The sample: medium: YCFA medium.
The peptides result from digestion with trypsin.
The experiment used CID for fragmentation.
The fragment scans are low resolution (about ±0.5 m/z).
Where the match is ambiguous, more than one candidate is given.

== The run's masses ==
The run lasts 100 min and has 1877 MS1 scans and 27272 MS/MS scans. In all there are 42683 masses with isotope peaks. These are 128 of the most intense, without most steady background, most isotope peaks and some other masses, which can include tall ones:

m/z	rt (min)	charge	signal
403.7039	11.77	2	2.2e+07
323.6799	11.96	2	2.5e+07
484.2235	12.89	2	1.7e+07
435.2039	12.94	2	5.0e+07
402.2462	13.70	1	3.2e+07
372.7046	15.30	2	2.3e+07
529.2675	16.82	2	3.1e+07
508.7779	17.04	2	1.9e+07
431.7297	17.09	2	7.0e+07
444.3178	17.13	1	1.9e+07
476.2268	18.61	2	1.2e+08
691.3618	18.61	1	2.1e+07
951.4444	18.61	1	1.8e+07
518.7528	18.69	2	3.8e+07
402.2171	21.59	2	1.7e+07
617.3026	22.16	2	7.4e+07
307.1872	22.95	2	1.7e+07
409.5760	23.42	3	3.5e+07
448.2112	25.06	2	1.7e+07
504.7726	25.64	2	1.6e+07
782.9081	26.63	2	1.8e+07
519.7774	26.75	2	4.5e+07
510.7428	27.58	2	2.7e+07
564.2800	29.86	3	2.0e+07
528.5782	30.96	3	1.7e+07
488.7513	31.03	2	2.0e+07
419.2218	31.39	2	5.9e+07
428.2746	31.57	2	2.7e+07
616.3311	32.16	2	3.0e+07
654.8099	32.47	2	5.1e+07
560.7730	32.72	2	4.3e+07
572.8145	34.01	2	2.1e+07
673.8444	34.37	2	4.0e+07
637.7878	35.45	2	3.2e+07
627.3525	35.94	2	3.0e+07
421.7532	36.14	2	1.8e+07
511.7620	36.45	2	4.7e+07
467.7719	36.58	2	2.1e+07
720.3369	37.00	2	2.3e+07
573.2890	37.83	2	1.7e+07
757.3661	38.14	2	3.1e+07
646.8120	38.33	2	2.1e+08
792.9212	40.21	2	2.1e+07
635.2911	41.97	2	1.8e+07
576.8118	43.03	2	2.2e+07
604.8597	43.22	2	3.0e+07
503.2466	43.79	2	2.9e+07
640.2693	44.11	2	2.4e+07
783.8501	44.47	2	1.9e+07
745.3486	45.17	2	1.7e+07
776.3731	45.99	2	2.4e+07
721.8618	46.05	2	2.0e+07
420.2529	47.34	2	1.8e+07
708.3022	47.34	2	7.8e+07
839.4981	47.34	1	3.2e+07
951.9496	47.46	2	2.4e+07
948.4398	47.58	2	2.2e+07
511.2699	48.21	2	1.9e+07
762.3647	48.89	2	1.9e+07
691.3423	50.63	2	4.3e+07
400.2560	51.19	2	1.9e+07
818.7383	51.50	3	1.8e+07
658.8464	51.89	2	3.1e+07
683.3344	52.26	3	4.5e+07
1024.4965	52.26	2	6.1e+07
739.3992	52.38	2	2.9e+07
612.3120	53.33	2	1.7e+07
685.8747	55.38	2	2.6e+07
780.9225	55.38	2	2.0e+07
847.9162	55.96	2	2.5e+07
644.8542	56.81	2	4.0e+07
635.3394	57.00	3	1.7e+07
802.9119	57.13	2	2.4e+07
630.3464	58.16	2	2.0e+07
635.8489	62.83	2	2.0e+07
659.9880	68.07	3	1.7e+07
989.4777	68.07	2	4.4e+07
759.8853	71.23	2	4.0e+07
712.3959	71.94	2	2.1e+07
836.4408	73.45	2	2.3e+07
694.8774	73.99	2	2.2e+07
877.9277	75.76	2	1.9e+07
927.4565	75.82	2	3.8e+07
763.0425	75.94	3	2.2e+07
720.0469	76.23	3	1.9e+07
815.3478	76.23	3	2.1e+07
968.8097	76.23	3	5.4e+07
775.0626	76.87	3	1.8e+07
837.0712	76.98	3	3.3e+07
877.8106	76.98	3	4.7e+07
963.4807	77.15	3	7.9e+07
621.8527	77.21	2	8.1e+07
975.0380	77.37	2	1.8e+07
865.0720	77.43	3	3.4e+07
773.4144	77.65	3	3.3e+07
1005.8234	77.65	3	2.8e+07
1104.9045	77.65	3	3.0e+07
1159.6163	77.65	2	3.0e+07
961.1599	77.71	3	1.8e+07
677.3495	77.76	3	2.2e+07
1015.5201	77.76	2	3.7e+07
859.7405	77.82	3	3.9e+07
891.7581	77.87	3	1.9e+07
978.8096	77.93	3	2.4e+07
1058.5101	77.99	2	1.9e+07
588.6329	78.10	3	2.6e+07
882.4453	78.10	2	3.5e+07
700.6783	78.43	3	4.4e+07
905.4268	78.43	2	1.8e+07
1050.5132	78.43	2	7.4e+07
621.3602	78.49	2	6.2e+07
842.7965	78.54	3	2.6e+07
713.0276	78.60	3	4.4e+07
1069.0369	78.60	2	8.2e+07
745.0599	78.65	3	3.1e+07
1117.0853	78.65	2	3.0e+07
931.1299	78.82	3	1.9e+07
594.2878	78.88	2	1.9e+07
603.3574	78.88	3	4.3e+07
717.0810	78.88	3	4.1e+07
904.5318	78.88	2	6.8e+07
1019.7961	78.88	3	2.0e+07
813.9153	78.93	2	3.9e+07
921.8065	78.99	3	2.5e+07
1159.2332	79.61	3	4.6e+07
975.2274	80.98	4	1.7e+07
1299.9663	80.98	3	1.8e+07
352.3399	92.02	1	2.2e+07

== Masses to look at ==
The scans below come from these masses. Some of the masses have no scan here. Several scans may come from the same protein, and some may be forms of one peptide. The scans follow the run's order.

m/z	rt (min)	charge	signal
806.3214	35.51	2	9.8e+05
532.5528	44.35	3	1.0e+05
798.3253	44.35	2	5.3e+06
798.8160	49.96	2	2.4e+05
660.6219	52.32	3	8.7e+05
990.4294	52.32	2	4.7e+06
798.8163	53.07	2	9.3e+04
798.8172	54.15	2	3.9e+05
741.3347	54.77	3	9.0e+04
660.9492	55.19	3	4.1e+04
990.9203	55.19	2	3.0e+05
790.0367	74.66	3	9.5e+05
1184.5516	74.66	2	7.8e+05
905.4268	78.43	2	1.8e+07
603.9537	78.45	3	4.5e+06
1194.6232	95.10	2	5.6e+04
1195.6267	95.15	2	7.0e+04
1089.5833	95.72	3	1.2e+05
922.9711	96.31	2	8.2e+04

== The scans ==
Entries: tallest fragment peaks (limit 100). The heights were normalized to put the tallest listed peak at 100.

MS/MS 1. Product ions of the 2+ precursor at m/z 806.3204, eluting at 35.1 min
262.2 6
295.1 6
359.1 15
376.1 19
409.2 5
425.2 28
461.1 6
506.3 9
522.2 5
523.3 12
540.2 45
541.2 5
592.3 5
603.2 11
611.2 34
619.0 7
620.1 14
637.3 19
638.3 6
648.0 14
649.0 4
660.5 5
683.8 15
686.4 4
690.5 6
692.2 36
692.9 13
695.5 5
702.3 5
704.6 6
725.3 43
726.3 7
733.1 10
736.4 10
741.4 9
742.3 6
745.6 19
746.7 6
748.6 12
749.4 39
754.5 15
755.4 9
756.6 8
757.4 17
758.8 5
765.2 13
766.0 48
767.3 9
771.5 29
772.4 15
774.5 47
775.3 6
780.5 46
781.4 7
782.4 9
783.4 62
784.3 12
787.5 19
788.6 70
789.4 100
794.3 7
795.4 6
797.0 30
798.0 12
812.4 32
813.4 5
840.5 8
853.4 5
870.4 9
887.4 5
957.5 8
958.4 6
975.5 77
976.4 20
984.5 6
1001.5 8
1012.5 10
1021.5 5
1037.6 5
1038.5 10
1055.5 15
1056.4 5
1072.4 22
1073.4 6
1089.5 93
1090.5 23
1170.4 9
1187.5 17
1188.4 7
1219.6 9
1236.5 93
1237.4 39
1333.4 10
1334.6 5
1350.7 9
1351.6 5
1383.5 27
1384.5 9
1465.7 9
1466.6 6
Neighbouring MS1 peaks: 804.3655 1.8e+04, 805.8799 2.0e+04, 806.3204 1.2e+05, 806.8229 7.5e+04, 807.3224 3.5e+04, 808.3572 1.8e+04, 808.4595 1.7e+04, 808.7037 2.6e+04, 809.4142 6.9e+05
Annotation: {"262.2": "y2", "425.2": "y3", "540.2": "y4", "611.2": "y5", "725.3": "y6", "812.4": "y7", "975.5": "y8", "1089.5": "y9", "1236.5": "y10", "1383.5": "y11", "692.2": "y11++", "749.4": "y12++", "376.1": "b3", "523.3": "b4", "637.3": "b5", "887.4": "b7", "1001.5": "b8", "1072.4": "b9", "1187.5": "b10", "1465.7": "b12", "522.2": "y4-H2O", "794.3": "y7-H2O", "957.5": "y8-H2O", "359.1": "b3-NH3", "506.3": "b4-NH3", "620.1": "b5-NH3", "870.4": "b7-NH3", "984.5": "b8-NH3", "1170.4": "b10-NH3", "541.2": "y4 isotope", "638.3": "b5 isotope", "726.3": "y6 isotope", "813.4": "y7 isotope", "976.4": "y8 isotope", "1073.4": "b9 isotope", "1090.5": "y9 isotope", "1188.4": "b10 isotope", "1237.4": "y10 isotope", "1384.5": "y11 isotope", "1466.6": "b12 isotope"}
Peptide matches:
  NNM(ox)FNYSNADYDK [99%]
From: Peptide/nickel transport system substrate-binding protein (SAMN02745229_00618, A0A1M5TTC9, Butyrivibrio fibrisolvens)

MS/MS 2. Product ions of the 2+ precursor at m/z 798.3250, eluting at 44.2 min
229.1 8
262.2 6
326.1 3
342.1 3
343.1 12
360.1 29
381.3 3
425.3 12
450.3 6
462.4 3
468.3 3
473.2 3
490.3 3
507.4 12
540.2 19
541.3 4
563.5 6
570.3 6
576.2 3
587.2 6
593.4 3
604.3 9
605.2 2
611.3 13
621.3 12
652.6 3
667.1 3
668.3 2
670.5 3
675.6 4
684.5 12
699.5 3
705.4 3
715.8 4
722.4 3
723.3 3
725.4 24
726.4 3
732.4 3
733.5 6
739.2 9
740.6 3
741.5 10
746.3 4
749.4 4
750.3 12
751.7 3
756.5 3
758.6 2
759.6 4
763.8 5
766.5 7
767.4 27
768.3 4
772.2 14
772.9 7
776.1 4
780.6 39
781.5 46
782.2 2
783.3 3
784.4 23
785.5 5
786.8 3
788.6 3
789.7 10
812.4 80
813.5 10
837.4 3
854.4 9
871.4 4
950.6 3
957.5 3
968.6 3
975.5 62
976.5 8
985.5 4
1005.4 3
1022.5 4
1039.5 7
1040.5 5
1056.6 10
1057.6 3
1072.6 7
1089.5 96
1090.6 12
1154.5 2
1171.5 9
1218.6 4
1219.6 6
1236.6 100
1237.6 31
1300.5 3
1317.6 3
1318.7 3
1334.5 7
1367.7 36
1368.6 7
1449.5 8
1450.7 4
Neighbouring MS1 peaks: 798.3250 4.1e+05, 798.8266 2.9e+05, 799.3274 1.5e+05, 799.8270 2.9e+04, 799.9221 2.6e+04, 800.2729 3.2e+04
Compared with scan 1, this peptide measures about 15.99 Da lighter. The peaks in common include that scan's y3, y4, y5, y6, y7, y8, y9 and y10. Shifted by that mass: scan 1's b3 to 360.1, b4 to 507.4, b5 to 621.3, b7 to 871.4, b8 to 985.5.
Annotation: {"262.2": "y2", "425.3": "y3", "540.2": "y4", "611.3": "y5", "725.4": "y6", "812.4": "y7", "975.5": "y8", "1089.5": "y9", "1236.6": "y10", "1367.7": "y11", "684.5": "y11++", "741.5": "y12++", "229.1": "b2", "360.1": "b3", "507.4": "b4", "621.3": "b5", "784.4": "b6", "871.4": "b7", "985.5": "b8", "1056.6": "b9", "1171.5": "b10", "1334.5": "b11", "1072.6": "y9-NH3", "1218.6": "y10-H2O", "1219.6": "y10-NH3", "343.1": "b3-NH3", "490.3": "b4-NH3", "604.3": "b5-NH3", "767.4": "b6-NH3", "854.4": "b7-NH3", "1039.5": "b9-NH3", "1154.5": "b10-NH3", "1317.6": "b11-NH3", "789.7": "p-H2O++", "541.3": "y4 isotope", "605.2": "b5-NH3 isotope", "726.4": "y6 isotope", "768.3": "b6-NH3 isotope", "785.5": "b6 isotope", "813.5": "y7 isotope", "976.5": "y8 isotope", "1040.5": "b9-NH3 isotope", "1057.6": "b9 isotope", "1090.6": "y9 isotope", "1237.6": "y10 isotope", "1318.7": "b11-NH3 isotope", "1368.6": "y11 isotope"}
Peptide matches:
  NNMFNYSNADYDK [99%]
From: Peptide/nickel transport system substrate-binding protein (SAMN02745229_00618, A0A1M5TTC9, Butyrivibrio fibrisolvens)

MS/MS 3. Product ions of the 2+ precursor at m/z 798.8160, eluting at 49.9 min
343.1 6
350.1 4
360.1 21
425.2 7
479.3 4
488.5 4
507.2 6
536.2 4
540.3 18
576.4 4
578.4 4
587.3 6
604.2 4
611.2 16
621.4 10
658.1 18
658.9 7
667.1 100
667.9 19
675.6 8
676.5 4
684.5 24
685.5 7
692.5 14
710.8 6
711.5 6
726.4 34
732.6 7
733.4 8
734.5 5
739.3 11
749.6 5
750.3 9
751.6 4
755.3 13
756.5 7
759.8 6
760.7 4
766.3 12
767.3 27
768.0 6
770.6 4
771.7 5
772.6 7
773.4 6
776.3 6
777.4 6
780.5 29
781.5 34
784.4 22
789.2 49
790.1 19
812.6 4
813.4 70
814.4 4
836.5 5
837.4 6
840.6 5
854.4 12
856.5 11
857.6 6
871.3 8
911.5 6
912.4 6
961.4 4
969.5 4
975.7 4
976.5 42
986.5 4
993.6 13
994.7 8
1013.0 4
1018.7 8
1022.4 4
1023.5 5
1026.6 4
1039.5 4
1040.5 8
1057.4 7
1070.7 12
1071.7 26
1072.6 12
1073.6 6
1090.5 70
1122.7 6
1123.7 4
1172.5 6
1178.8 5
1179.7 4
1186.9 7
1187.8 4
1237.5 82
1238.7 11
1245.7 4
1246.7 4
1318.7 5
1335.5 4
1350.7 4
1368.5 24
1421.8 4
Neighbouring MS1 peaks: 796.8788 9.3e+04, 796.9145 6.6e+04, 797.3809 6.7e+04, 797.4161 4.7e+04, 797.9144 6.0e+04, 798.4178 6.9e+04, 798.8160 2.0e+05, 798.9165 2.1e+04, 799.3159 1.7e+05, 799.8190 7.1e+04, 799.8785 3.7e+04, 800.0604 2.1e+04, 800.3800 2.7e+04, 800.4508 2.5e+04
Against scan 2, this peptide measures about 0.98 Da heavier. The peaks in common include scan 2's b3, b4, b5, b6, b7, y3, y4 and y5.
Annotation: {"425.2": "y3", "540.3": "y4", "611.2": "y5", "726.4": "y6", "813.4": "y7", "976.5": "y8", "1090.5": "y9", "1237.5": "y10", "1368.5": "y11", "360.1": "b3", "507.2": "b4", "621.4": "b5", "784.4": "b6", "871.3": "b7", "986.5": "b8", "1057.4": "b9", "1172.5": "b10", "1335.5": "b11", "343.1": "b3-NH3", "604.2": "b5-NH3", "766.3": "b6-H2O", "767.3": "b6-NH3", "854.4": "b7-NH3", "1039.5": "b9-H2O", "1040.5": "b9-NH3", "479.3": "a4", "814.4": "y7 isotope", "1238.7": "y10 isotope"}
Peptide matches:
  NNMFNYSN(deam)ADYDK [99%]
From: Peptide/nickel transport system substrate-binding protein (SAMN02745229_00618, A0A1M5TTC9, Butyrivibrio fibrisolvens)

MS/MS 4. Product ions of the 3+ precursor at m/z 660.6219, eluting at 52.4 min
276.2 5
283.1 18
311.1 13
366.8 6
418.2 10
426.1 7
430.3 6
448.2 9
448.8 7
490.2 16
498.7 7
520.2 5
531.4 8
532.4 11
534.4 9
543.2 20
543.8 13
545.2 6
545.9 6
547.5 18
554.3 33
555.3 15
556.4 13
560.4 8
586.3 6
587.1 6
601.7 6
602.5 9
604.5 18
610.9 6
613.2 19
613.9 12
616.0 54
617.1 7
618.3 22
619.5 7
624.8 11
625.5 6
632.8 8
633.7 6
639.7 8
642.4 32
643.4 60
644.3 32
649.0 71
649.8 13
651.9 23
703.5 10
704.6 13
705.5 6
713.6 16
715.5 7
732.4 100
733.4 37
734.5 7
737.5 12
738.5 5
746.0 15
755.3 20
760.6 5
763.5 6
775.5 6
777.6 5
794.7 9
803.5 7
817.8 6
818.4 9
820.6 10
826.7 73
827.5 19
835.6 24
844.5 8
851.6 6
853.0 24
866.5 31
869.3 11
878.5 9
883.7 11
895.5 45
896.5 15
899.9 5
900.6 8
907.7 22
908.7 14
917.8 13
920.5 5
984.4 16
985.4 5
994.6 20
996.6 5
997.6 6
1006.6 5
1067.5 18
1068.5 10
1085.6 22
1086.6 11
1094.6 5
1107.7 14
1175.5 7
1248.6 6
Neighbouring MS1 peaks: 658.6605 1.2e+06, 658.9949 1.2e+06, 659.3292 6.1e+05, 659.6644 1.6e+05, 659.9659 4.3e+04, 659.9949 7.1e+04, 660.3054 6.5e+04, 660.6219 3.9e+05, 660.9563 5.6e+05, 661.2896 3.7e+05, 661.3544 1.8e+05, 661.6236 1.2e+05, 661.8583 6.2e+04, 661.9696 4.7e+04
Annotation: {"276.2": "y2", "490.2": "y4", "618.3": "y5", "732.4": "y6", "366.8": "y6++", "895.5": "y7", "996.6": "y8", "498.7": "y8++", "613.2": "y10++", "713.6": "y12++", "835.6": "y14++", "311.1": "b2", "642.4": "b5", "755.3": "b6", "869.3": "b7", "984.4": "b8", "1085.6": "b9", "543.2": "b9++", "1248.6": "b10", "624.8": "b10++", "746.0": "b12++", "803.5": "b13++", "853.0": "b14++", "604.5": "y10-H2O++", "1067.5": "b9-H2O", "534.4": "b9-H2O++", "616.0": "b10-H2O++", "283.1": "a2", "619.5": "y5 isotope", "733.4": "y6 isotope", "896.5": "y7 isotope", "985.4": "b8 isotope", "1068.5": "b9-H2O isotope", "1086.6": "b9 isotope"}
Peptide matches:
  YFDESLNDTYNQDVEK [99%]
From: Peptide/nickel transport system substrate-binding protein (SAMN02745229_00618, A0A1M5TTC9, Butyrivibrio fibrisolvens)

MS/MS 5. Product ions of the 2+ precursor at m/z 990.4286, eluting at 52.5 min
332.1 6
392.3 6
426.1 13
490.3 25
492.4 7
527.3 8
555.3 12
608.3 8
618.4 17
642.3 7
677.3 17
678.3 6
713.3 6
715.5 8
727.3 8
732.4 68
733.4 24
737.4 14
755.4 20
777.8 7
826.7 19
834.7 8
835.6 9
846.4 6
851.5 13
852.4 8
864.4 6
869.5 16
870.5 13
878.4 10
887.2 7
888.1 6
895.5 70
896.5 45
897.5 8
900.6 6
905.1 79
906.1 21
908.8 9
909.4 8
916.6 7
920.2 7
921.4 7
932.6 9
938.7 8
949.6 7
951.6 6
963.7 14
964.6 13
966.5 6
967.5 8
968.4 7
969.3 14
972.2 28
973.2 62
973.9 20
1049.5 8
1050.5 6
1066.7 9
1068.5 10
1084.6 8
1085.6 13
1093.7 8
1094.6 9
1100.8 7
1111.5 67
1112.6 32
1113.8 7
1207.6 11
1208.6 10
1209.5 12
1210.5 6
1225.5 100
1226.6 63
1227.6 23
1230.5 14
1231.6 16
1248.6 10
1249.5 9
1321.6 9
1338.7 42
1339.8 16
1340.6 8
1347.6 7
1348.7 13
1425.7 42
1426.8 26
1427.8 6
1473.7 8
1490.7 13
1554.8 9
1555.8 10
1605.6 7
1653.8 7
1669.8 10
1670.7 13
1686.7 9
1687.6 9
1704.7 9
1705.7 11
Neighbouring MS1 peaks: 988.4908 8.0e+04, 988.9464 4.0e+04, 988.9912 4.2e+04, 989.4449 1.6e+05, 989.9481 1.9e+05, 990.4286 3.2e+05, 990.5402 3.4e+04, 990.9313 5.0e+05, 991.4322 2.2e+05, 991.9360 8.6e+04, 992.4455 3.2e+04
Same neutral mass as scan 4, at another charge and at about the same time. Shared peaks include scan 4's b9, b10, y4, y5, y6, y7, y12++ and y14++.
Annotation: {"490.3": "y4", "618.4": "y5", "732.4": "y6", "895.5": "y7", "1111.5": "y9", "1225.5": "y10", "1338.7": "y11", "1425.7": "y12", "713.3": "y12++", "1554.8": "y13", "777.8": "y13++", "1669.8": "y14", "835.6": "y14++", "426.1": "b3", "555.3": "b4", "642.3": "b5", "755.4": "b6", "869.5": "b7", "1085.6": "b9", "1248.6": "b10", "1490.7": "b12", "1605.6": "b13", "1704.7": "b14", "715.5": "y6-NH3", "878.4": "y7-NH3", "1207.6": "y10-H2O", "1321.6": "y11-NH3", "737.4": "b6-H2O", "851.5": "b7-H2O", "966.5": "b8-H2O", "967.5": "b8-NH3", "1068.5": "b9-NH3", "1230.5": "b10-H2O", "1231.6": "b10-NH3", "1473.7": "b12-NH3", "1686.7": "b14-H2O", "527.3": "a4", "733.4": "y6 isotope", "896.5": "y7 isotope", "1112.6": "y9 isotope", "1226.6": "y10 isotope", "1249.5": "b10 isotope", "1339.8": "y11 isotope", "1426.8": "y12 isotope", "1555.8": "y13 isotope", "1687.6": "b14-H2O isotope", "1705.7": "b14 isotope"}
Peptide matches:
  YFDESLNDTYNQDVEK [99%]
From: Peptide/nickel transport system substrate-binding protein (SAMN02745229_00618, A0A1M5TTC9, Butyrivibrio fibrisolvens)

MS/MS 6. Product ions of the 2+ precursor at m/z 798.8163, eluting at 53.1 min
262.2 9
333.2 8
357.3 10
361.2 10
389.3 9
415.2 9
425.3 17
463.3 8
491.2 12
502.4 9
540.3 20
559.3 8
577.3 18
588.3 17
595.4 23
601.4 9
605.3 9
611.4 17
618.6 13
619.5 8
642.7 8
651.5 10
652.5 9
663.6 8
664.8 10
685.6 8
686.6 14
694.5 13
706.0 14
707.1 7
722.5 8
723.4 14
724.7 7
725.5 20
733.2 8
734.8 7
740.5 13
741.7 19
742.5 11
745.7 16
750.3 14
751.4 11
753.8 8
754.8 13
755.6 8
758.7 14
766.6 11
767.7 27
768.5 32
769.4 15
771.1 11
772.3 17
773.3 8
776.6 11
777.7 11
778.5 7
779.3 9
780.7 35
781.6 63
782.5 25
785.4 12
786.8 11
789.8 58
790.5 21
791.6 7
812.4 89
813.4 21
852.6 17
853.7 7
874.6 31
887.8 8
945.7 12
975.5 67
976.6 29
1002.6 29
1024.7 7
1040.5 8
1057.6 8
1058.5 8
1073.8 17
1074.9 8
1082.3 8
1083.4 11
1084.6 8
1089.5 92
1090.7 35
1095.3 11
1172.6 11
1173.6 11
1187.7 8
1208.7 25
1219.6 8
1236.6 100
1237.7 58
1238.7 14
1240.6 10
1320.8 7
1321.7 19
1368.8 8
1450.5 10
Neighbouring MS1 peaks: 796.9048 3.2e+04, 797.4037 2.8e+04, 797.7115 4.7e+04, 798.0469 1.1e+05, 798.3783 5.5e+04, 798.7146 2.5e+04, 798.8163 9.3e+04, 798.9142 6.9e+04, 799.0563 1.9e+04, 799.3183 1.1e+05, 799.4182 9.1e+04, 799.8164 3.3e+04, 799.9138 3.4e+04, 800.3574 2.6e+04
Same precursor as scan 3, but 3 min later. A modification may sit on another residue here, which would move the fragments between the two sites. The peaks in common include that scan's b9, b10, y3, y4 and y5.
Annotation: {"262.2": "y2", "425.3": "y3", "540.3": "y4", "611.4": "y5", "725.5": "y6", "812.4": "y7", "975.5": "y8", "1089.5": "y9", "1236.6": "y10", "361.2": "b3", "785.4": "b6", "1057.6": "b9", "1172.6": "b10", "1219.6": "y10-NH3", "491.2": "b4-NH3", "605.3": "b5-NH3", "1040.5": "b9-NH3", "333.2": "a3", "789.8": "p-H2O++", "813.4": "y7 isotope", "976.6": "y8 isotope", "1090.7": "y9 isotope", "1237.7": "y10 isotope"}
Peptide matches:
  NN(deam)MFNYSNADYDK [75%]
  N(deam)NMFNYSNADYDK [20%]
From: Peptide/nickel transport system substrate-binding protein (SAMN02745229_00618, A0A1M5TTC9, Butyrivibrio fibrisolvens)

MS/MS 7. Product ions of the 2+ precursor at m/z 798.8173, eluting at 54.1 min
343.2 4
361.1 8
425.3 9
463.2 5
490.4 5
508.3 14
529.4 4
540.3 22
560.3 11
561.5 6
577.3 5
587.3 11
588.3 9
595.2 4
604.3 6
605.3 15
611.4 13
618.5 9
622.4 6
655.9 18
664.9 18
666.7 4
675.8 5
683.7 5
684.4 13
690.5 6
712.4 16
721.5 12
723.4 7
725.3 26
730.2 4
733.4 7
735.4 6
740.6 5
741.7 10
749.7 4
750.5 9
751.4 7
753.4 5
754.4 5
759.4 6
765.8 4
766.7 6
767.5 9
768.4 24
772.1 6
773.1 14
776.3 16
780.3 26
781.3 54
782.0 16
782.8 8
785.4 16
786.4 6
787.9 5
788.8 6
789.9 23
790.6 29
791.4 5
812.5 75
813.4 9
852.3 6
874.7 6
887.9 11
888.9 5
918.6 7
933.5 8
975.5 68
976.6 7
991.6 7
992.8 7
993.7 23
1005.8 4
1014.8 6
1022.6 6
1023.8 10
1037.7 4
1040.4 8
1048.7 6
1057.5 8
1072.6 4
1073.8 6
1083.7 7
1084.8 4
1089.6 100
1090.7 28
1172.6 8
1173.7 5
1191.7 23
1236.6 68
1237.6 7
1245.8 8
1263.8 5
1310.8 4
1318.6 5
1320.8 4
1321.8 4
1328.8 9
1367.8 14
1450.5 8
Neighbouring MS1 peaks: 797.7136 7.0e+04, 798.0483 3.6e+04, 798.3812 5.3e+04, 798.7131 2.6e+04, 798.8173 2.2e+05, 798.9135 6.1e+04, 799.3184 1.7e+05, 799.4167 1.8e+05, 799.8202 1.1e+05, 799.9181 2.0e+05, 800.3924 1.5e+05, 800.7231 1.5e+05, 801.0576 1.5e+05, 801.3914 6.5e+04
The same precursor as scan 3, but 4 min later. A modification may sit on another residue here, which would move the fragments between the two sites. The peaks in common include that scan's b9, b10, y3, y4 and y5.
Annotation: {"425.3": "y3", "540.3": "y4", "611.4": "y5", "725.3": "y6", "812.5": "y7", "975.5": "y8", "1089.6": "y9", "1236.6": "y10", "1367.8": "y11", "684.4": "y11++", "361.1": "b3", "508.3": "b4", "622.4": "b5", "785.4": "b6", "1057.5": "b9", "1172.6": "b10", "1072.6": "y9-NH3", "343.2": "b3-H2O", "490.4": "b4-H2O", "604.3": "b5-H2O", "605.3": "b5-NH3", "768.4": "b6-NH3", "1040.4": "b9-NH3", "1318.6": "b11-NH3", "789.9": "p-H2O++", "786.4": "b6 isotope", "813.4": "y7 isotope", "976.6": "y8 isotope", "1090.7": "y9 isotope", "1173.7": "b10 isotope", "1237.6": "y10 isotope"}
Peptide matches:
  NN(deam)MFNYSNADYDK [65%]
  N(deam)NMFNYSNADYDK [30%]
From: Peptide/nickel transport system substrate-binding protein (SAMN02745229_00618, A0A1M5TTC9, Butyrivibrio fibrisolvens)

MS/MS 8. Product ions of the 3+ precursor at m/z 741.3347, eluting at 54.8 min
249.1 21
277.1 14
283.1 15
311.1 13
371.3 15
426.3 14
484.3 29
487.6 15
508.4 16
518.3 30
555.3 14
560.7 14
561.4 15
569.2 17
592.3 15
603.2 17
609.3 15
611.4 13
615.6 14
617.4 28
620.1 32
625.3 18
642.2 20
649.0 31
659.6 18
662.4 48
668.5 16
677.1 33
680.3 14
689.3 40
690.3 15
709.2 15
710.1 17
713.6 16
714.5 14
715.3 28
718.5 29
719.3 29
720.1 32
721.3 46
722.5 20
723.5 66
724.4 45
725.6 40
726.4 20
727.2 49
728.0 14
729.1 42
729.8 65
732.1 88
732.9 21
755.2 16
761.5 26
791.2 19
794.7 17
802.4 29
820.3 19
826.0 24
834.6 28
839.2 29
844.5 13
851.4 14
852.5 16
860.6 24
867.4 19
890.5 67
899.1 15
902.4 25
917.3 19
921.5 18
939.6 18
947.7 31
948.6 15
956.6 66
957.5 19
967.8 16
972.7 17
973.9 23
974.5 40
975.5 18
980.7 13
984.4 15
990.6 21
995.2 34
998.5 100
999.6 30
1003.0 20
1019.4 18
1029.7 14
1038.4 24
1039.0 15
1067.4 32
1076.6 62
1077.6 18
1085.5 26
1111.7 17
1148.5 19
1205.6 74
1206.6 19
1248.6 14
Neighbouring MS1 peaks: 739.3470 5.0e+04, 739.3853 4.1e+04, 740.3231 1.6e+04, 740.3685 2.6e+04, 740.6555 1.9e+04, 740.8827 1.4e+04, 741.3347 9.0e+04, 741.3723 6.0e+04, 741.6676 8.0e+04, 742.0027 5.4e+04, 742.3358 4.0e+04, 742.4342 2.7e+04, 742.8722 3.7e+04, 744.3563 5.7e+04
Relative to scan 4, the neutral mass is about 242.14 Da heavier. Shared peaks include scan 4's b2, b5, b6, b8, b9 and b10. Shifted by that mass, divided by the ion's charge: that scan's y2 to 518.3 (y4 here), y4 to 732.1 (y6 here), y5 to 860.6 (y7 here), y6 to 974.5 (y8 here), y8++ to 620.1 (y10++ here).
Annotation: {"518.3": "y4", "617.4": "y5", "732.1": "y6", "860.6": "y7", "974.5": "y8", "569.2": "y9++", "620.1": "y10++", "677.1": "y11++", "791.2": "y13++", "834.6": "y14++", "899.1": "y15++", "956.6": "y16++", "311.1": "b2", "555.3": "b4", "642.2": "b5", "755.2": "b6", "984.4": "b8", "1085.5": "b9", "1248.6": "b10", "917.3": "b15++", "1003.0": "b16++", "1038.4": "b17++", "851.4": "b7-H2O", "283.1": "a2", "975.5": "y8 isotope"}
Peptide matches:
  YFDESLNDTYNQDVEK(carb)AK [90%]
From: Peptide/nickel transport system substrate-binding protein (SAMN02745229_00618, A0A1M5TTC9, Butyrivibrio fibrisolvens)

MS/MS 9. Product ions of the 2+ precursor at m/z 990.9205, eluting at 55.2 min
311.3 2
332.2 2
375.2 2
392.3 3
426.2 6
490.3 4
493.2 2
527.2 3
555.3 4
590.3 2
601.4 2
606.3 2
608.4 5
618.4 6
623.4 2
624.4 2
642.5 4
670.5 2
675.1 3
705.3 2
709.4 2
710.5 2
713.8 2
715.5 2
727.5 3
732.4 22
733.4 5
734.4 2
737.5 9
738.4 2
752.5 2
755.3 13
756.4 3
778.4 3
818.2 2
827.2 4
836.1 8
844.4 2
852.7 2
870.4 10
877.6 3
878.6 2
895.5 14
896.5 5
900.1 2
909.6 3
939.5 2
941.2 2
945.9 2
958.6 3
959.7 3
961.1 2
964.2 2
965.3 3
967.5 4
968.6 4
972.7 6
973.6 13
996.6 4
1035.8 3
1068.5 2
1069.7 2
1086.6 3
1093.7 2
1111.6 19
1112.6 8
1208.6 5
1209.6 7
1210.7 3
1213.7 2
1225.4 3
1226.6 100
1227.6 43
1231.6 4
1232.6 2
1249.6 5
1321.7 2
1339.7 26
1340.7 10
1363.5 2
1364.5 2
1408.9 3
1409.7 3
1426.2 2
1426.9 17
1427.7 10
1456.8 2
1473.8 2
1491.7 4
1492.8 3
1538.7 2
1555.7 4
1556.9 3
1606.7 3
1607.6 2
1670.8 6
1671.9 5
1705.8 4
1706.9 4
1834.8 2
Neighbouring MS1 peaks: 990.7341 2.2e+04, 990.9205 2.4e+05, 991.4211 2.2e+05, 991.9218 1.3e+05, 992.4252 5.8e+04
Relative to scan 4, this peptide measures about 0.98 Da heavier. Recurring here: scan 4's b5, b6, y4, y5, y6, y7, y8 and y14++.
Annotation: {"375.2": "y3", "490.3": "y4", "618.4": "y5", "732.4": "y6", "895.5": "y7", "996.6": "y8", "1111.6": "y9", "1226.6": "y10", "1339.7": "y11", "670.5": "y11++", "1426.9": "y12", "1555.7": "y13", "778.4": "y13++", "1670.8": "y14", "836.1": "y14++", "909.6": "y15++", "426.2": "b3", "555.3": "b4", "642.5": "b5", "755.3": "b6", "870.4": "b7", "1086.6": "b9", "1249.6": "b10", "1491.7": "b12", "1606.7": "b13", "1705.8": "b14", "1834.8": "b15", "601.4": "y5-NH3", "877.6": "y7-H2O", "1208.6": "y10-H2O", "1209.6": "y10-NH3", "1321.7": "y11-H2O", "1409.7": "y12-NH3", "624.4": "b5-H2O", "737.5": "b6-H2O", "967.5": "b8-H2O", "1068.5": "b9-H2O", "1231.6": "b10-H2O", "727.5": "a6", "733.4": "y6 isotope", "738.4": "b6-H2O isotope", "756.4": "b6 isotope", "878.6": "y7-H2O isotope", "896.5": "y7 isotope", "1069.7": "b9-H2O isotope", "1112.6": "y9 isotope", "1210.7": "y10-NH3 isotope", "1227.6": "y10 isotope", "1340.7": "y11 isotope", "1427.7": "y12 isotope", "1492.8": "b12 isotope", "1556.9": "y13 isotope", "1607.6": "b13 isotope", "1671.9": "y14 isotope", "1706.9": "b14 isotope"}
Peptide matches:
  YFDESLN(deam)DTYNQDVEK [99%]
From: Peptide/nickel transport system substrate-binding protein (SAMN02745229_00618, A0A1M5TTC9, Butyrivibrio fibrisolvens)

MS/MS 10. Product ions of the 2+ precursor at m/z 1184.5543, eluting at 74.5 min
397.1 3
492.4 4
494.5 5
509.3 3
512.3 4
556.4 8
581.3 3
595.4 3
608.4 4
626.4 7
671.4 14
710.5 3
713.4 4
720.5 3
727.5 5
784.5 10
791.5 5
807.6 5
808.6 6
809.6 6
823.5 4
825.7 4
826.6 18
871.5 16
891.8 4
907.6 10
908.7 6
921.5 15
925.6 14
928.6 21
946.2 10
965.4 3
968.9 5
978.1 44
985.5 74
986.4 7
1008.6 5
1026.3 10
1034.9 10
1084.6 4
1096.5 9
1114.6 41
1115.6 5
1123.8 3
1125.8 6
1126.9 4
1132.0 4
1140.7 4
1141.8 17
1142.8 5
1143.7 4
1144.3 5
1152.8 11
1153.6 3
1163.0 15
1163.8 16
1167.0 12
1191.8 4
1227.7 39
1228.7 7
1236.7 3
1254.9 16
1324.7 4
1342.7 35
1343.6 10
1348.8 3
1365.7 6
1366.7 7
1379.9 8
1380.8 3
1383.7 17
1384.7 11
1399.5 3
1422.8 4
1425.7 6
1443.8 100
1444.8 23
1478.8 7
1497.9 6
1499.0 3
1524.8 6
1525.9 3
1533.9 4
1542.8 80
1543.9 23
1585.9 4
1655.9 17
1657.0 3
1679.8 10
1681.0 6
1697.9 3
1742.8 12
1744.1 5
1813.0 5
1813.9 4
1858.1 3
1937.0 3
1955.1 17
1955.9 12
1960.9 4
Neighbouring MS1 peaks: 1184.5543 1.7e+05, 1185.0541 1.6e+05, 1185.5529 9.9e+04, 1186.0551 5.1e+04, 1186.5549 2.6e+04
Annotation: {"556.4": "y4", "671.4": "y5", "784.5": "y6", "871.5": "y7", "928.6": "y8", "985.5": "y9", "1114.6": "y10", "1227.7": "y11", "1342.7": "y12", "1443.8": "y13", "1542.8": "y14", "1655.9": "y15", "1742.8": "y16", "1955.1": "y18", "978.1": "y18++", "626.4": "b6", "713.4": "b7", "826.6": "b8", "925.6": "b9", "1141.8": "b11", "1254.9": "b12", "1383.7": "b13", "1497.9": "b15", "1697.9": "b17", "1813.0": "b18", "1096.5": "y10-H2O", "1324.7": "y12-H2O", "1425.7": "y13-H2O", "1524.8": "y14-H2O", "1937.0": "y18-H2O", "494.5": "b5-NH3", "608.4": "b6-H2O", "808.6": "b8-H2O", "809.6": "b8-NH3", "907.6": "b9-H2O", "1008.6": "b10-H2O", "1236.7": "b12-H2O", "1365.7": "b13-H2O", "1422.8": "b14-H2O", "1679.8": "b17-H2O", "908.7": "b9-H2O isotope", "986.4": "y9 isotope", "1115.6": "y10 isotope", "1142.8": "b11 isotope", "1228.7": "y11 isotope", "1343.6": "y12 isotope", "1384.7": "b13 isotope", "1444.8": "y13 isotope", "1499.0": "b15 isotope", "1543.9": "y14 isotope", "1657.0": "y15 isotope", "1813.9": "b18 isotope", "1955.9": "y18 isotope"}
Peptide matches:
  VEANPDSIVTDLEGGSIDM(ox)YAR [99%]
From: Peptide/nickel transport system substrate-binding protein (SAMN02745229_00618, A0A1M5TTC9, Butyrivibrio fibrisolvens)

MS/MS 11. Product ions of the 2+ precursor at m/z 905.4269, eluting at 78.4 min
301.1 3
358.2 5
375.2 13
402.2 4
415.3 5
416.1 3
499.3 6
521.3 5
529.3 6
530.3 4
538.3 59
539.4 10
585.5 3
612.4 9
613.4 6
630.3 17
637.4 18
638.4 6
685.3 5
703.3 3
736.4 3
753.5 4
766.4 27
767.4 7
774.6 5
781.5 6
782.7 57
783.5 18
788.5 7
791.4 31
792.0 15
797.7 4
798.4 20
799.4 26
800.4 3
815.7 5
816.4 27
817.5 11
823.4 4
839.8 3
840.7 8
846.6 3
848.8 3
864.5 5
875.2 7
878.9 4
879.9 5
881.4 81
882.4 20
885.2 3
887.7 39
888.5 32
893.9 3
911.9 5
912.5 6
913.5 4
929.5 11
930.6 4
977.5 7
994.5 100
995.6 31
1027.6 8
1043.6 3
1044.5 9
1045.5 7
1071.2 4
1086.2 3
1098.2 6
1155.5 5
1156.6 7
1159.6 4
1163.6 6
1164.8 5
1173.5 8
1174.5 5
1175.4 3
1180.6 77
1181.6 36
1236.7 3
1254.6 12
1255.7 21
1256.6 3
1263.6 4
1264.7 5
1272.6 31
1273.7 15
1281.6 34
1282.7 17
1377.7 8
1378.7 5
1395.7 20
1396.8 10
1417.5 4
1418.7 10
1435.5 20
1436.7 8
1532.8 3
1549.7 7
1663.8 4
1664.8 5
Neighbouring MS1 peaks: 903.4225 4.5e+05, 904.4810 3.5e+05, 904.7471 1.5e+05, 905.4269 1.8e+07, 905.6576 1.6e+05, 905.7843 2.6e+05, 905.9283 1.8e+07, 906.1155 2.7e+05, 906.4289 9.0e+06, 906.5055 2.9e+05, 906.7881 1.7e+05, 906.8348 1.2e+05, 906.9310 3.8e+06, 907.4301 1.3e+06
Annotation: {"375.2": "y3", "538.3": "y4", "637.4": "y5", "766.4": "y6", "881.4": "y7", "994.5": "y8", "1180.6": "y9", "1281.6": "y10", "1395.7": "y11", "791.4": "y12++", "415.3": "b3", "529.3": "b4", "630.3": "b5", "816.4": "b6", "929.5": "b7", "1044.5": "b8", "1173.5": "b9", "1272.6": "b10", "1435.5": "b11", "1549.7": "b12", "1663.8": "b13", "358.2": "y3-NH3", "521.3": "y4-NH3", "977.5": "y8-NH3", "1163.6": "y9-NH3", "1263.6": "y10-H2O", "1377.7": "y11-H2O", "612.4": "b5-H2O", "798.4": "b6-H2O", "799.4": "b6-NH3", "912.5": "b7-NH3", "1155.5": "b9-H2O", "1156.6": "b9-NH3", "1254.6": "b10-H2O", "1255.7": "b10-NH3", "1418.7": "b11-NH3", "788.5": "a6", "539.4": "y4 isotope", "638.4": "y5 isotope", "767.4": "y6 isotope", "800.4": "b6-NH3 isotope", "817.5": "b6 isotope", "882.4": "y7 isotope", "913.5": "b7-NH3 isotope", "930.6": "b7 isotope", "995.6": "y8 isotope", "1045.5": "b8 isotope", "1164.8": "y9-NH3 isotope", "1174.5": "b9 isotope", "1181.6": "y9 isotope", "1256.6": "b10-NH3 isotope", "1273.7": "b10 isotope", "1282.7": "y10 isotope", "1396.8": "y11 isotope", "1436.7": "b11 isotope", "1664.8": "b13 isotope"}
Peptide matches:
  IDWNTWLDEVYNNK [99%]
From: Peptide/nickel transport system substrate-binding protein (SAMN02745229_00618, A0A1M5TTC9, Butyrivibrio fibrisolvens)

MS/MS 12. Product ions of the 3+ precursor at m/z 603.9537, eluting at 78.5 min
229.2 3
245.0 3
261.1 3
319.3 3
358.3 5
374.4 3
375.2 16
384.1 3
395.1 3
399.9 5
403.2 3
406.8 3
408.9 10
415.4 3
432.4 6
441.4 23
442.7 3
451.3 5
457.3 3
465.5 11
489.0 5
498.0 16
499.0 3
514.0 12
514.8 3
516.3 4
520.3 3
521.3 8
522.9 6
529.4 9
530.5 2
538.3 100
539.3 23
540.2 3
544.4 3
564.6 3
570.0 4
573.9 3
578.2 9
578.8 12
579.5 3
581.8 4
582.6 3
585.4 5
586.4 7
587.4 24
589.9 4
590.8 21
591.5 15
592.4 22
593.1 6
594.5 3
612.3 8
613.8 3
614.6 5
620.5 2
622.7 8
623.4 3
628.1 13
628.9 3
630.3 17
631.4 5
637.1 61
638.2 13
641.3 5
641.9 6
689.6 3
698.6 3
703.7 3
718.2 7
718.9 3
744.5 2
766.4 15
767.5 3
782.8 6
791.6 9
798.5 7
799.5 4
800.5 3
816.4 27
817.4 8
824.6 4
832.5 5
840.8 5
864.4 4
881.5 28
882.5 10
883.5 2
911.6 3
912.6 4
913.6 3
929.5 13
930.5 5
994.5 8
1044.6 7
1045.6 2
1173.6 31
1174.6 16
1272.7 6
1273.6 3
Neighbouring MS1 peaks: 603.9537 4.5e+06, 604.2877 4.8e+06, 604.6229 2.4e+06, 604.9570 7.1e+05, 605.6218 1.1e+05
Same neutral mass as scan 11, at another charge and at about the same time. Recurring here: scan 11's b9, b10, y3, y4, y6, y7, y8 and y12++.
Annotation: {"261.1": "y2", "375.2": "y3", "538.3": "y4", "766.4": "y6", "881.5": "y7", "441.4": "y7++", "994.5": "y8", "498.0": "y8++", "590.8": "y9++", "641.3": "y10++", "698.6": "y11++", "791.6": "y12++", "229.2": "b2", "529.4": "b4", "630.3": "b5", "816.4": "b6", "408.9": "b6++", "929.5": "b7", "465.5": "b7++", "1044.6": "b8", "1173.6": "b9", "587.4": "b9++", "1272.7": "b10", "637.1": "b10++", "520.3": "y4-H2O", "612.3": "b5-H2O", "514.0": "b8-H2O++", "628.1": "b10-H2O++", "530.5": "b4 isotope", "539.3": "y4 isotope", "631.4": "b5 isotope", "767.5": "y6 isotope", "817.4": "b6 isotope", "882.5": "y7 isotope", "930.5": "b7 isotope", "1045.6": "b8 isotope", "1174.6": "b9 isotope", "1273.6": "b10 isotope"}
Peptide matches:
  IDWNTWLDEVYNNK [99%]
From: Peptide/nickel transport system substrate-binding protein (SAMN02745229_00618, A0A1M5TTC9, Butyrivibrio fibrisolvens)

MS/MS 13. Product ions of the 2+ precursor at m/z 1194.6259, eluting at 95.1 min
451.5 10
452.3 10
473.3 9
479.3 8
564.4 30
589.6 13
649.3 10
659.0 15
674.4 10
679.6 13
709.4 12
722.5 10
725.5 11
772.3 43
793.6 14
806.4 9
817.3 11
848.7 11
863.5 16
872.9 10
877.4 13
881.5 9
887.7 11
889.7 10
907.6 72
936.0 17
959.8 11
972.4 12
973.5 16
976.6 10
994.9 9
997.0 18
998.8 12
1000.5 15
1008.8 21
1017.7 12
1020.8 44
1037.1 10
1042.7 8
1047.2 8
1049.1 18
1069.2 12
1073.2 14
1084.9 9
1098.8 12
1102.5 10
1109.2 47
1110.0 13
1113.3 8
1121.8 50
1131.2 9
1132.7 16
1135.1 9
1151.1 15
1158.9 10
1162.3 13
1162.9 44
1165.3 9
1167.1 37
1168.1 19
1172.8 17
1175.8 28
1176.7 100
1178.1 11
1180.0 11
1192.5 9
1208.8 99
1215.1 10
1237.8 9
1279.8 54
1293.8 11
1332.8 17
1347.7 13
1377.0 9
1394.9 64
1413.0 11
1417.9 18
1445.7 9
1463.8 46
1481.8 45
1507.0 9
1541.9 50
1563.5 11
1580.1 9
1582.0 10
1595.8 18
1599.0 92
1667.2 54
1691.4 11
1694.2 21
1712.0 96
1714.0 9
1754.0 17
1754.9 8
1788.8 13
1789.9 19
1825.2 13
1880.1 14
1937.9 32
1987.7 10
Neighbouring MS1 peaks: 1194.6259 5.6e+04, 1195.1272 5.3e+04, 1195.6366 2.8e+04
Annotation: {"451.5": "y3", "722.5": "y6", "793.6": "y7", "907.6": "y8", "1020.8": "y9", "1121.8": "y10", "1208.8": "y11", "1279.8": "y12", "1394.9": "y13", "1541.9": "y14", "1599.0": "y15", "1712.0": "y16", "1481.8": "b14", "1667.2": "b16", "1754.0": "b17", "889.7": "y8-H2O", "1582.0": "y15-NH3", "976.6": "b9-H2O", "564.4": "b5 or y4", "1754.9": "b17 isotope"}
Peptide matches:
  VYEATILGFDASTLNASALLYR [99%]
From: Peptide/nickel transport system substrate-binding protein (SAMN02745229_00618, A0A1M5TTC9, Butyrivibrio fibrisolvens)

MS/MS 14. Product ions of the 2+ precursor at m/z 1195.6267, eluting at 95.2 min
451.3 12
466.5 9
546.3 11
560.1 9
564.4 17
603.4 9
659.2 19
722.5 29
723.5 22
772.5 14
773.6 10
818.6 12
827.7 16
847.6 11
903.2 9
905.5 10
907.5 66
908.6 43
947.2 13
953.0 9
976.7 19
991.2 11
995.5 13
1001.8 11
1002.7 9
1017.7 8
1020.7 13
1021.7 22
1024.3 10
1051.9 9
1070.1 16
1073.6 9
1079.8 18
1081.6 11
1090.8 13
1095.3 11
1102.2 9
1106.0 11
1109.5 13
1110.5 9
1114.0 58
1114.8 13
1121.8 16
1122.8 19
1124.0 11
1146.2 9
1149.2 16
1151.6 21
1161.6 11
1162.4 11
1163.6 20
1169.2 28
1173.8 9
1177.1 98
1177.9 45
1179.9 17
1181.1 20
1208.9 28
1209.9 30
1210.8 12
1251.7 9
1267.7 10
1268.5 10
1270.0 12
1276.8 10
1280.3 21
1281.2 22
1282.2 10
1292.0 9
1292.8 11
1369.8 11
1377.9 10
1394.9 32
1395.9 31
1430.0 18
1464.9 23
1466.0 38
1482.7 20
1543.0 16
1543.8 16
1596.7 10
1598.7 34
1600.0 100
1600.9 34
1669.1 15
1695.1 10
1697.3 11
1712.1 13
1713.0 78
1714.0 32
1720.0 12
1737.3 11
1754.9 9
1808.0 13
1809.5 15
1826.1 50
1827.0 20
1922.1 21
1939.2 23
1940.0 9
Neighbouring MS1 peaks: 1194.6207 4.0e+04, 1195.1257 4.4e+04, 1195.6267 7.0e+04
Annotation: {"451.3": "y3", "722.5": "y6", "1021.7": "y9", "1122.8": "y10", "1209.9": "y11", "1395.9": "y13", "1543.0": "y14", "1600.0": "y15", "1713.0": "y16", "1826.1": "y17", "564.4": "b5", "847.6": "b8", "1109.5": "b10", "1267.7": "b12", "1754.9": "b17", "1939.2": "b19", "546.3": "b5-H2O", "976.7": "b9-H2O", "1808.0": "b18-H2O", "1922.1": "b19-NH3", "1081.6": "a10", "1110.5": "b10 isotope", "1210.8": "y11 isotope", "1268.5": "b12 isotope", "1543.8": "y14 isotope", "1600.9": "y15 isotope", "1714.0": "y16 isotope", "1827.0": "y17 isotope", "1940.0": "b19 isotope"}
Peptide matches:
  VYEATILGFDASTLN(deam)ASALLYR as its M+1 isotope [90%]
From: Peptide/nickel transport system substrate-binding protein (SAMN02745229_00618, A0A1M5TTC9, Butyrivibrio fibrisolvens)

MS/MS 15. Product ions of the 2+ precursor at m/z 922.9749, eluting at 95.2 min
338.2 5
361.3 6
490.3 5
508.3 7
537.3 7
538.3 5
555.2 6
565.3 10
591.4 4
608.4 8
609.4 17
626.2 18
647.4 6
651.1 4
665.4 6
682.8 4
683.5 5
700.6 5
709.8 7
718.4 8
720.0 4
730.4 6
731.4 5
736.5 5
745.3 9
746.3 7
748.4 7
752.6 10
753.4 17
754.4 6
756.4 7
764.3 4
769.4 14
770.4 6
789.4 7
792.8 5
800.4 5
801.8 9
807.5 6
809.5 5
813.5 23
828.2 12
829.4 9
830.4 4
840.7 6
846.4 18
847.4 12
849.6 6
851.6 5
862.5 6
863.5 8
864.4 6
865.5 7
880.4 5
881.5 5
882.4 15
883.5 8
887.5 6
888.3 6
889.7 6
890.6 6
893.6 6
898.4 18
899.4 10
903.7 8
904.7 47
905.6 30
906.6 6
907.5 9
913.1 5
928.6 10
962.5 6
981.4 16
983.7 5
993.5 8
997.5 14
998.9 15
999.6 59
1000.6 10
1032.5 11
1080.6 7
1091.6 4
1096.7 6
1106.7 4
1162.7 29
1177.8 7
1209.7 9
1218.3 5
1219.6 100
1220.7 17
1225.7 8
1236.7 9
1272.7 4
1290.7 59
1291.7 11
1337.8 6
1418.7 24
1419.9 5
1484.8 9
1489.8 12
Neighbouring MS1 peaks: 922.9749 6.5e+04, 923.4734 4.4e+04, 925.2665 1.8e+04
Annotation: {"361.3": "y3", "508.3": "y4", "609.4": "y5", "756.4": "y6", "813.5": "y7", "928.6": "y8", "999.6": "y9", "1162.7": "y10", "1219.6": "y11", "1290.7": "y12", "1418.7": "y13", "1489.8": "y14", "745.3": "y14++", "626.2": "b6", "683.5": "b7", "846.4": "b8", "1032.5": "b10", "1236.7": "b12", "1337.8": "b13", "1484.8": "b14", "490.3": "y4-H2O", "591.4": "y5-H2O", "981.4": "y9-H2O", "1272.7": "y12-H2O", "338.2": "b3-H2O", "537.3": "b5-H2O", "608.4": "b6-H2O", "665.4": "b7-H2O", "847.4": "b8 isotope", "1000.6": "y9 isotope", "1220.7": "y11 isotope", "1291.7": "y12 isotope", "1419.9": "y13 isotope"}
Peptide matches:
  ELLAQAGYADGFTFTIK [99%]
From: Peptide/nickel transport system substrate-binding protein (SAMN02745229_00618, A0A1M5TTC9, Butyrivibrio fibrisolvens)

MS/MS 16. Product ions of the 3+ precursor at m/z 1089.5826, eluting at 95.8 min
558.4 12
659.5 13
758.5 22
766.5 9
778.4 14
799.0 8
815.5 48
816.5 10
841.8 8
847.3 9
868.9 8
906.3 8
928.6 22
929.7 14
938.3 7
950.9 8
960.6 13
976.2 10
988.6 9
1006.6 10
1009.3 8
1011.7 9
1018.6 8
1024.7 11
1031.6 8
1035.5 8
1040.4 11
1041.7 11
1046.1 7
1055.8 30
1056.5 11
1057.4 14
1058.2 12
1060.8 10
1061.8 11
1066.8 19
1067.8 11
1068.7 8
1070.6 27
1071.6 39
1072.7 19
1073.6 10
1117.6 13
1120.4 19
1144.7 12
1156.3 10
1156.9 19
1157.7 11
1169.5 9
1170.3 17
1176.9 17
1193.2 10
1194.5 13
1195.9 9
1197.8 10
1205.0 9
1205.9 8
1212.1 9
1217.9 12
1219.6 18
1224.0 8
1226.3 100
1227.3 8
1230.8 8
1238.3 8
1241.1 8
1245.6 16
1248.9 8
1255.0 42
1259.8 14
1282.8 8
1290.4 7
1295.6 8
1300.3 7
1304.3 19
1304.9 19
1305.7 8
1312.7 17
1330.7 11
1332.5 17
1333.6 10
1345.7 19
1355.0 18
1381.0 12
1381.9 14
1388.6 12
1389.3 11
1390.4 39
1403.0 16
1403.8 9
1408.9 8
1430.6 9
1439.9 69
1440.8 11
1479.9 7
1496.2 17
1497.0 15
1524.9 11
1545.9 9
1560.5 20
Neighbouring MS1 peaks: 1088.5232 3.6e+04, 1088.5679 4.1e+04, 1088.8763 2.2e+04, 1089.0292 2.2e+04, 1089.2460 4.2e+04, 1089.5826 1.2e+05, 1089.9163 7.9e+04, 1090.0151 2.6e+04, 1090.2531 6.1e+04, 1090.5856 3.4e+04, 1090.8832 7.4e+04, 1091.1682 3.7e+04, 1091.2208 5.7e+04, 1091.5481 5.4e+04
Annotation: {"558.4": "y5", "659.5": "y6", "758.5": "y7", "815.5": "y8", "928.6": "y9", "1156.9": "y11", "868.9": "y24+++", "778.4": "b14++", "1055.8": "b19++", "1120.4": "b20++", "1169.5": "b21++", "1226.3": "b22++", "1255.0": "b23++", "1304.3": "b24++", "1355.0": "b25++", "1390.4": "b26++", "1439.9": "b27++", "1496.2": "b28++", "1560.5": "b29++", "1056.5": "y20++ or y29+++", "816.5": "y8 isotope", "929.7": "y9 isotope"}
Peptide matches:
  VPSNYTQHIDTAEVIAEQLEVIGVTAVIQK as its M+1 isotope [98%]
From: Peptide/nickel transport system substrate-binding protein (SAMN02745229_00618, A0A1M5TTC9, Butyrivibrio fibrisolvens)

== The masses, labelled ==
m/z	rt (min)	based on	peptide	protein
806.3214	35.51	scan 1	NNM(ox)FNYSNADYDK	Peptide/nickel transport system substrate-binding protein (A0A1M5TTC9)
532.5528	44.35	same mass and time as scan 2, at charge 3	NNMFNYSNADYDK	Peptide/nickel transport system substrate-binding protein (A0A1M5TTC9)
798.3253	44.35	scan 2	NNMFNYSNADYDK	Peptide/nickel transport system substrate-binding protein (A0A1M5TTC9)
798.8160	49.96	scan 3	NNMFNYSN(deam)ADYDK	Peptide/nickel transport system substrate-binding protein (A0A1M5TTC9)
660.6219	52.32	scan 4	YFDESLNDTYNQDVEK	Peptide/nickel transport system substrate-binding protein (A0A1M5TTC9)
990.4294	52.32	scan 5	YFDESLNDTYNQDVEK	Peptide/nickel transport system substrate-binding protein (A0A1M5TTC9)
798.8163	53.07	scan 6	NN(deam)MFNYSNADYDK (site uncertain)	Peptide/nickel transport system substrate-binding protein (A0A1M5TTC9)
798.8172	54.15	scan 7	NN(deam)MFNYSNADYDK (site uncertain)	Peptide/nickel transport system substrate-binding protein (A0A1M5TTC9)
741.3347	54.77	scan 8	YFDESLNDTYNQDVEK(carb)AK	Peptide/nickel transport system substrate-binding protein (A0A1M5TTC9)
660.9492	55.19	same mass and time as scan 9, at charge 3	YFDESLN(deam)DTYNQDVEK	Peptide/nickel transport system substrate-binding protein (A0A1M5TTC9)
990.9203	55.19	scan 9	YFDESLN(deam)DTYNQDVEK	Peptide/nickel transport system substrate-binding protein (A0A1M5TTC9)
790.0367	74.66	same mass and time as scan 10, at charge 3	VEANPDSIVTDLEGGSIDM(ox)YAR	Peptide/nickel transport system substrate-binding protein (A0A1M5TTC9)
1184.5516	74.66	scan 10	VEANPDSIVTDLEGGSIDM(ox)YAR	Peptide/nickel transport system substrate-binding protein (A0A1M5TTC9)
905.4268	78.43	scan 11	IDWNTWLDEVYNNK	Peptide/nickel transport system substrate-binding protein (A0A1M5TTC9)
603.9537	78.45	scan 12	IDWNTWLDEVYNNK	Peptide/nickel transport system substrate-binding protein (A0A1M5TTC9)
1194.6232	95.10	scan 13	VYEATILGFDASTLNASALLYR	Peptide/nickel transport system substrate-binding protein (A0A1M5TTC9)
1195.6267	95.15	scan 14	VYEATILGFDASTLN(deam)ASALLYR as its M+1 isotope	Peptide/nickel transport system substrate-binding protein (A0A1M5TTC9)
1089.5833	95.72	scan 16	VPSNYTQHIDTAEVIAEQLEVIGVTAVIQK as its M+1 isotope	Peptide/nickel transport system substrate-binding protein (A0A1M5TTC9)
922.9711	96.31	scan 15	ELLAQAGYADGFTFTIK	Peptide/nickel transport system substrate-binding protein (A0A1M5TTC9)

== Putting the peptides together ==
- Scans 1, 2, 3, 4, 5, 6, 7, 8, 9, 10, 11, 12, 13, 14, 15 and 16: 8 peptides of Peptide/nickel transport system substrate-binding protein (SAMN02745229_00618, A0A1M5TTC9, Butyrivibrio fibrisolvens). These scans cover residues 220-241, 317-417 and 424-436 of its 503 residues.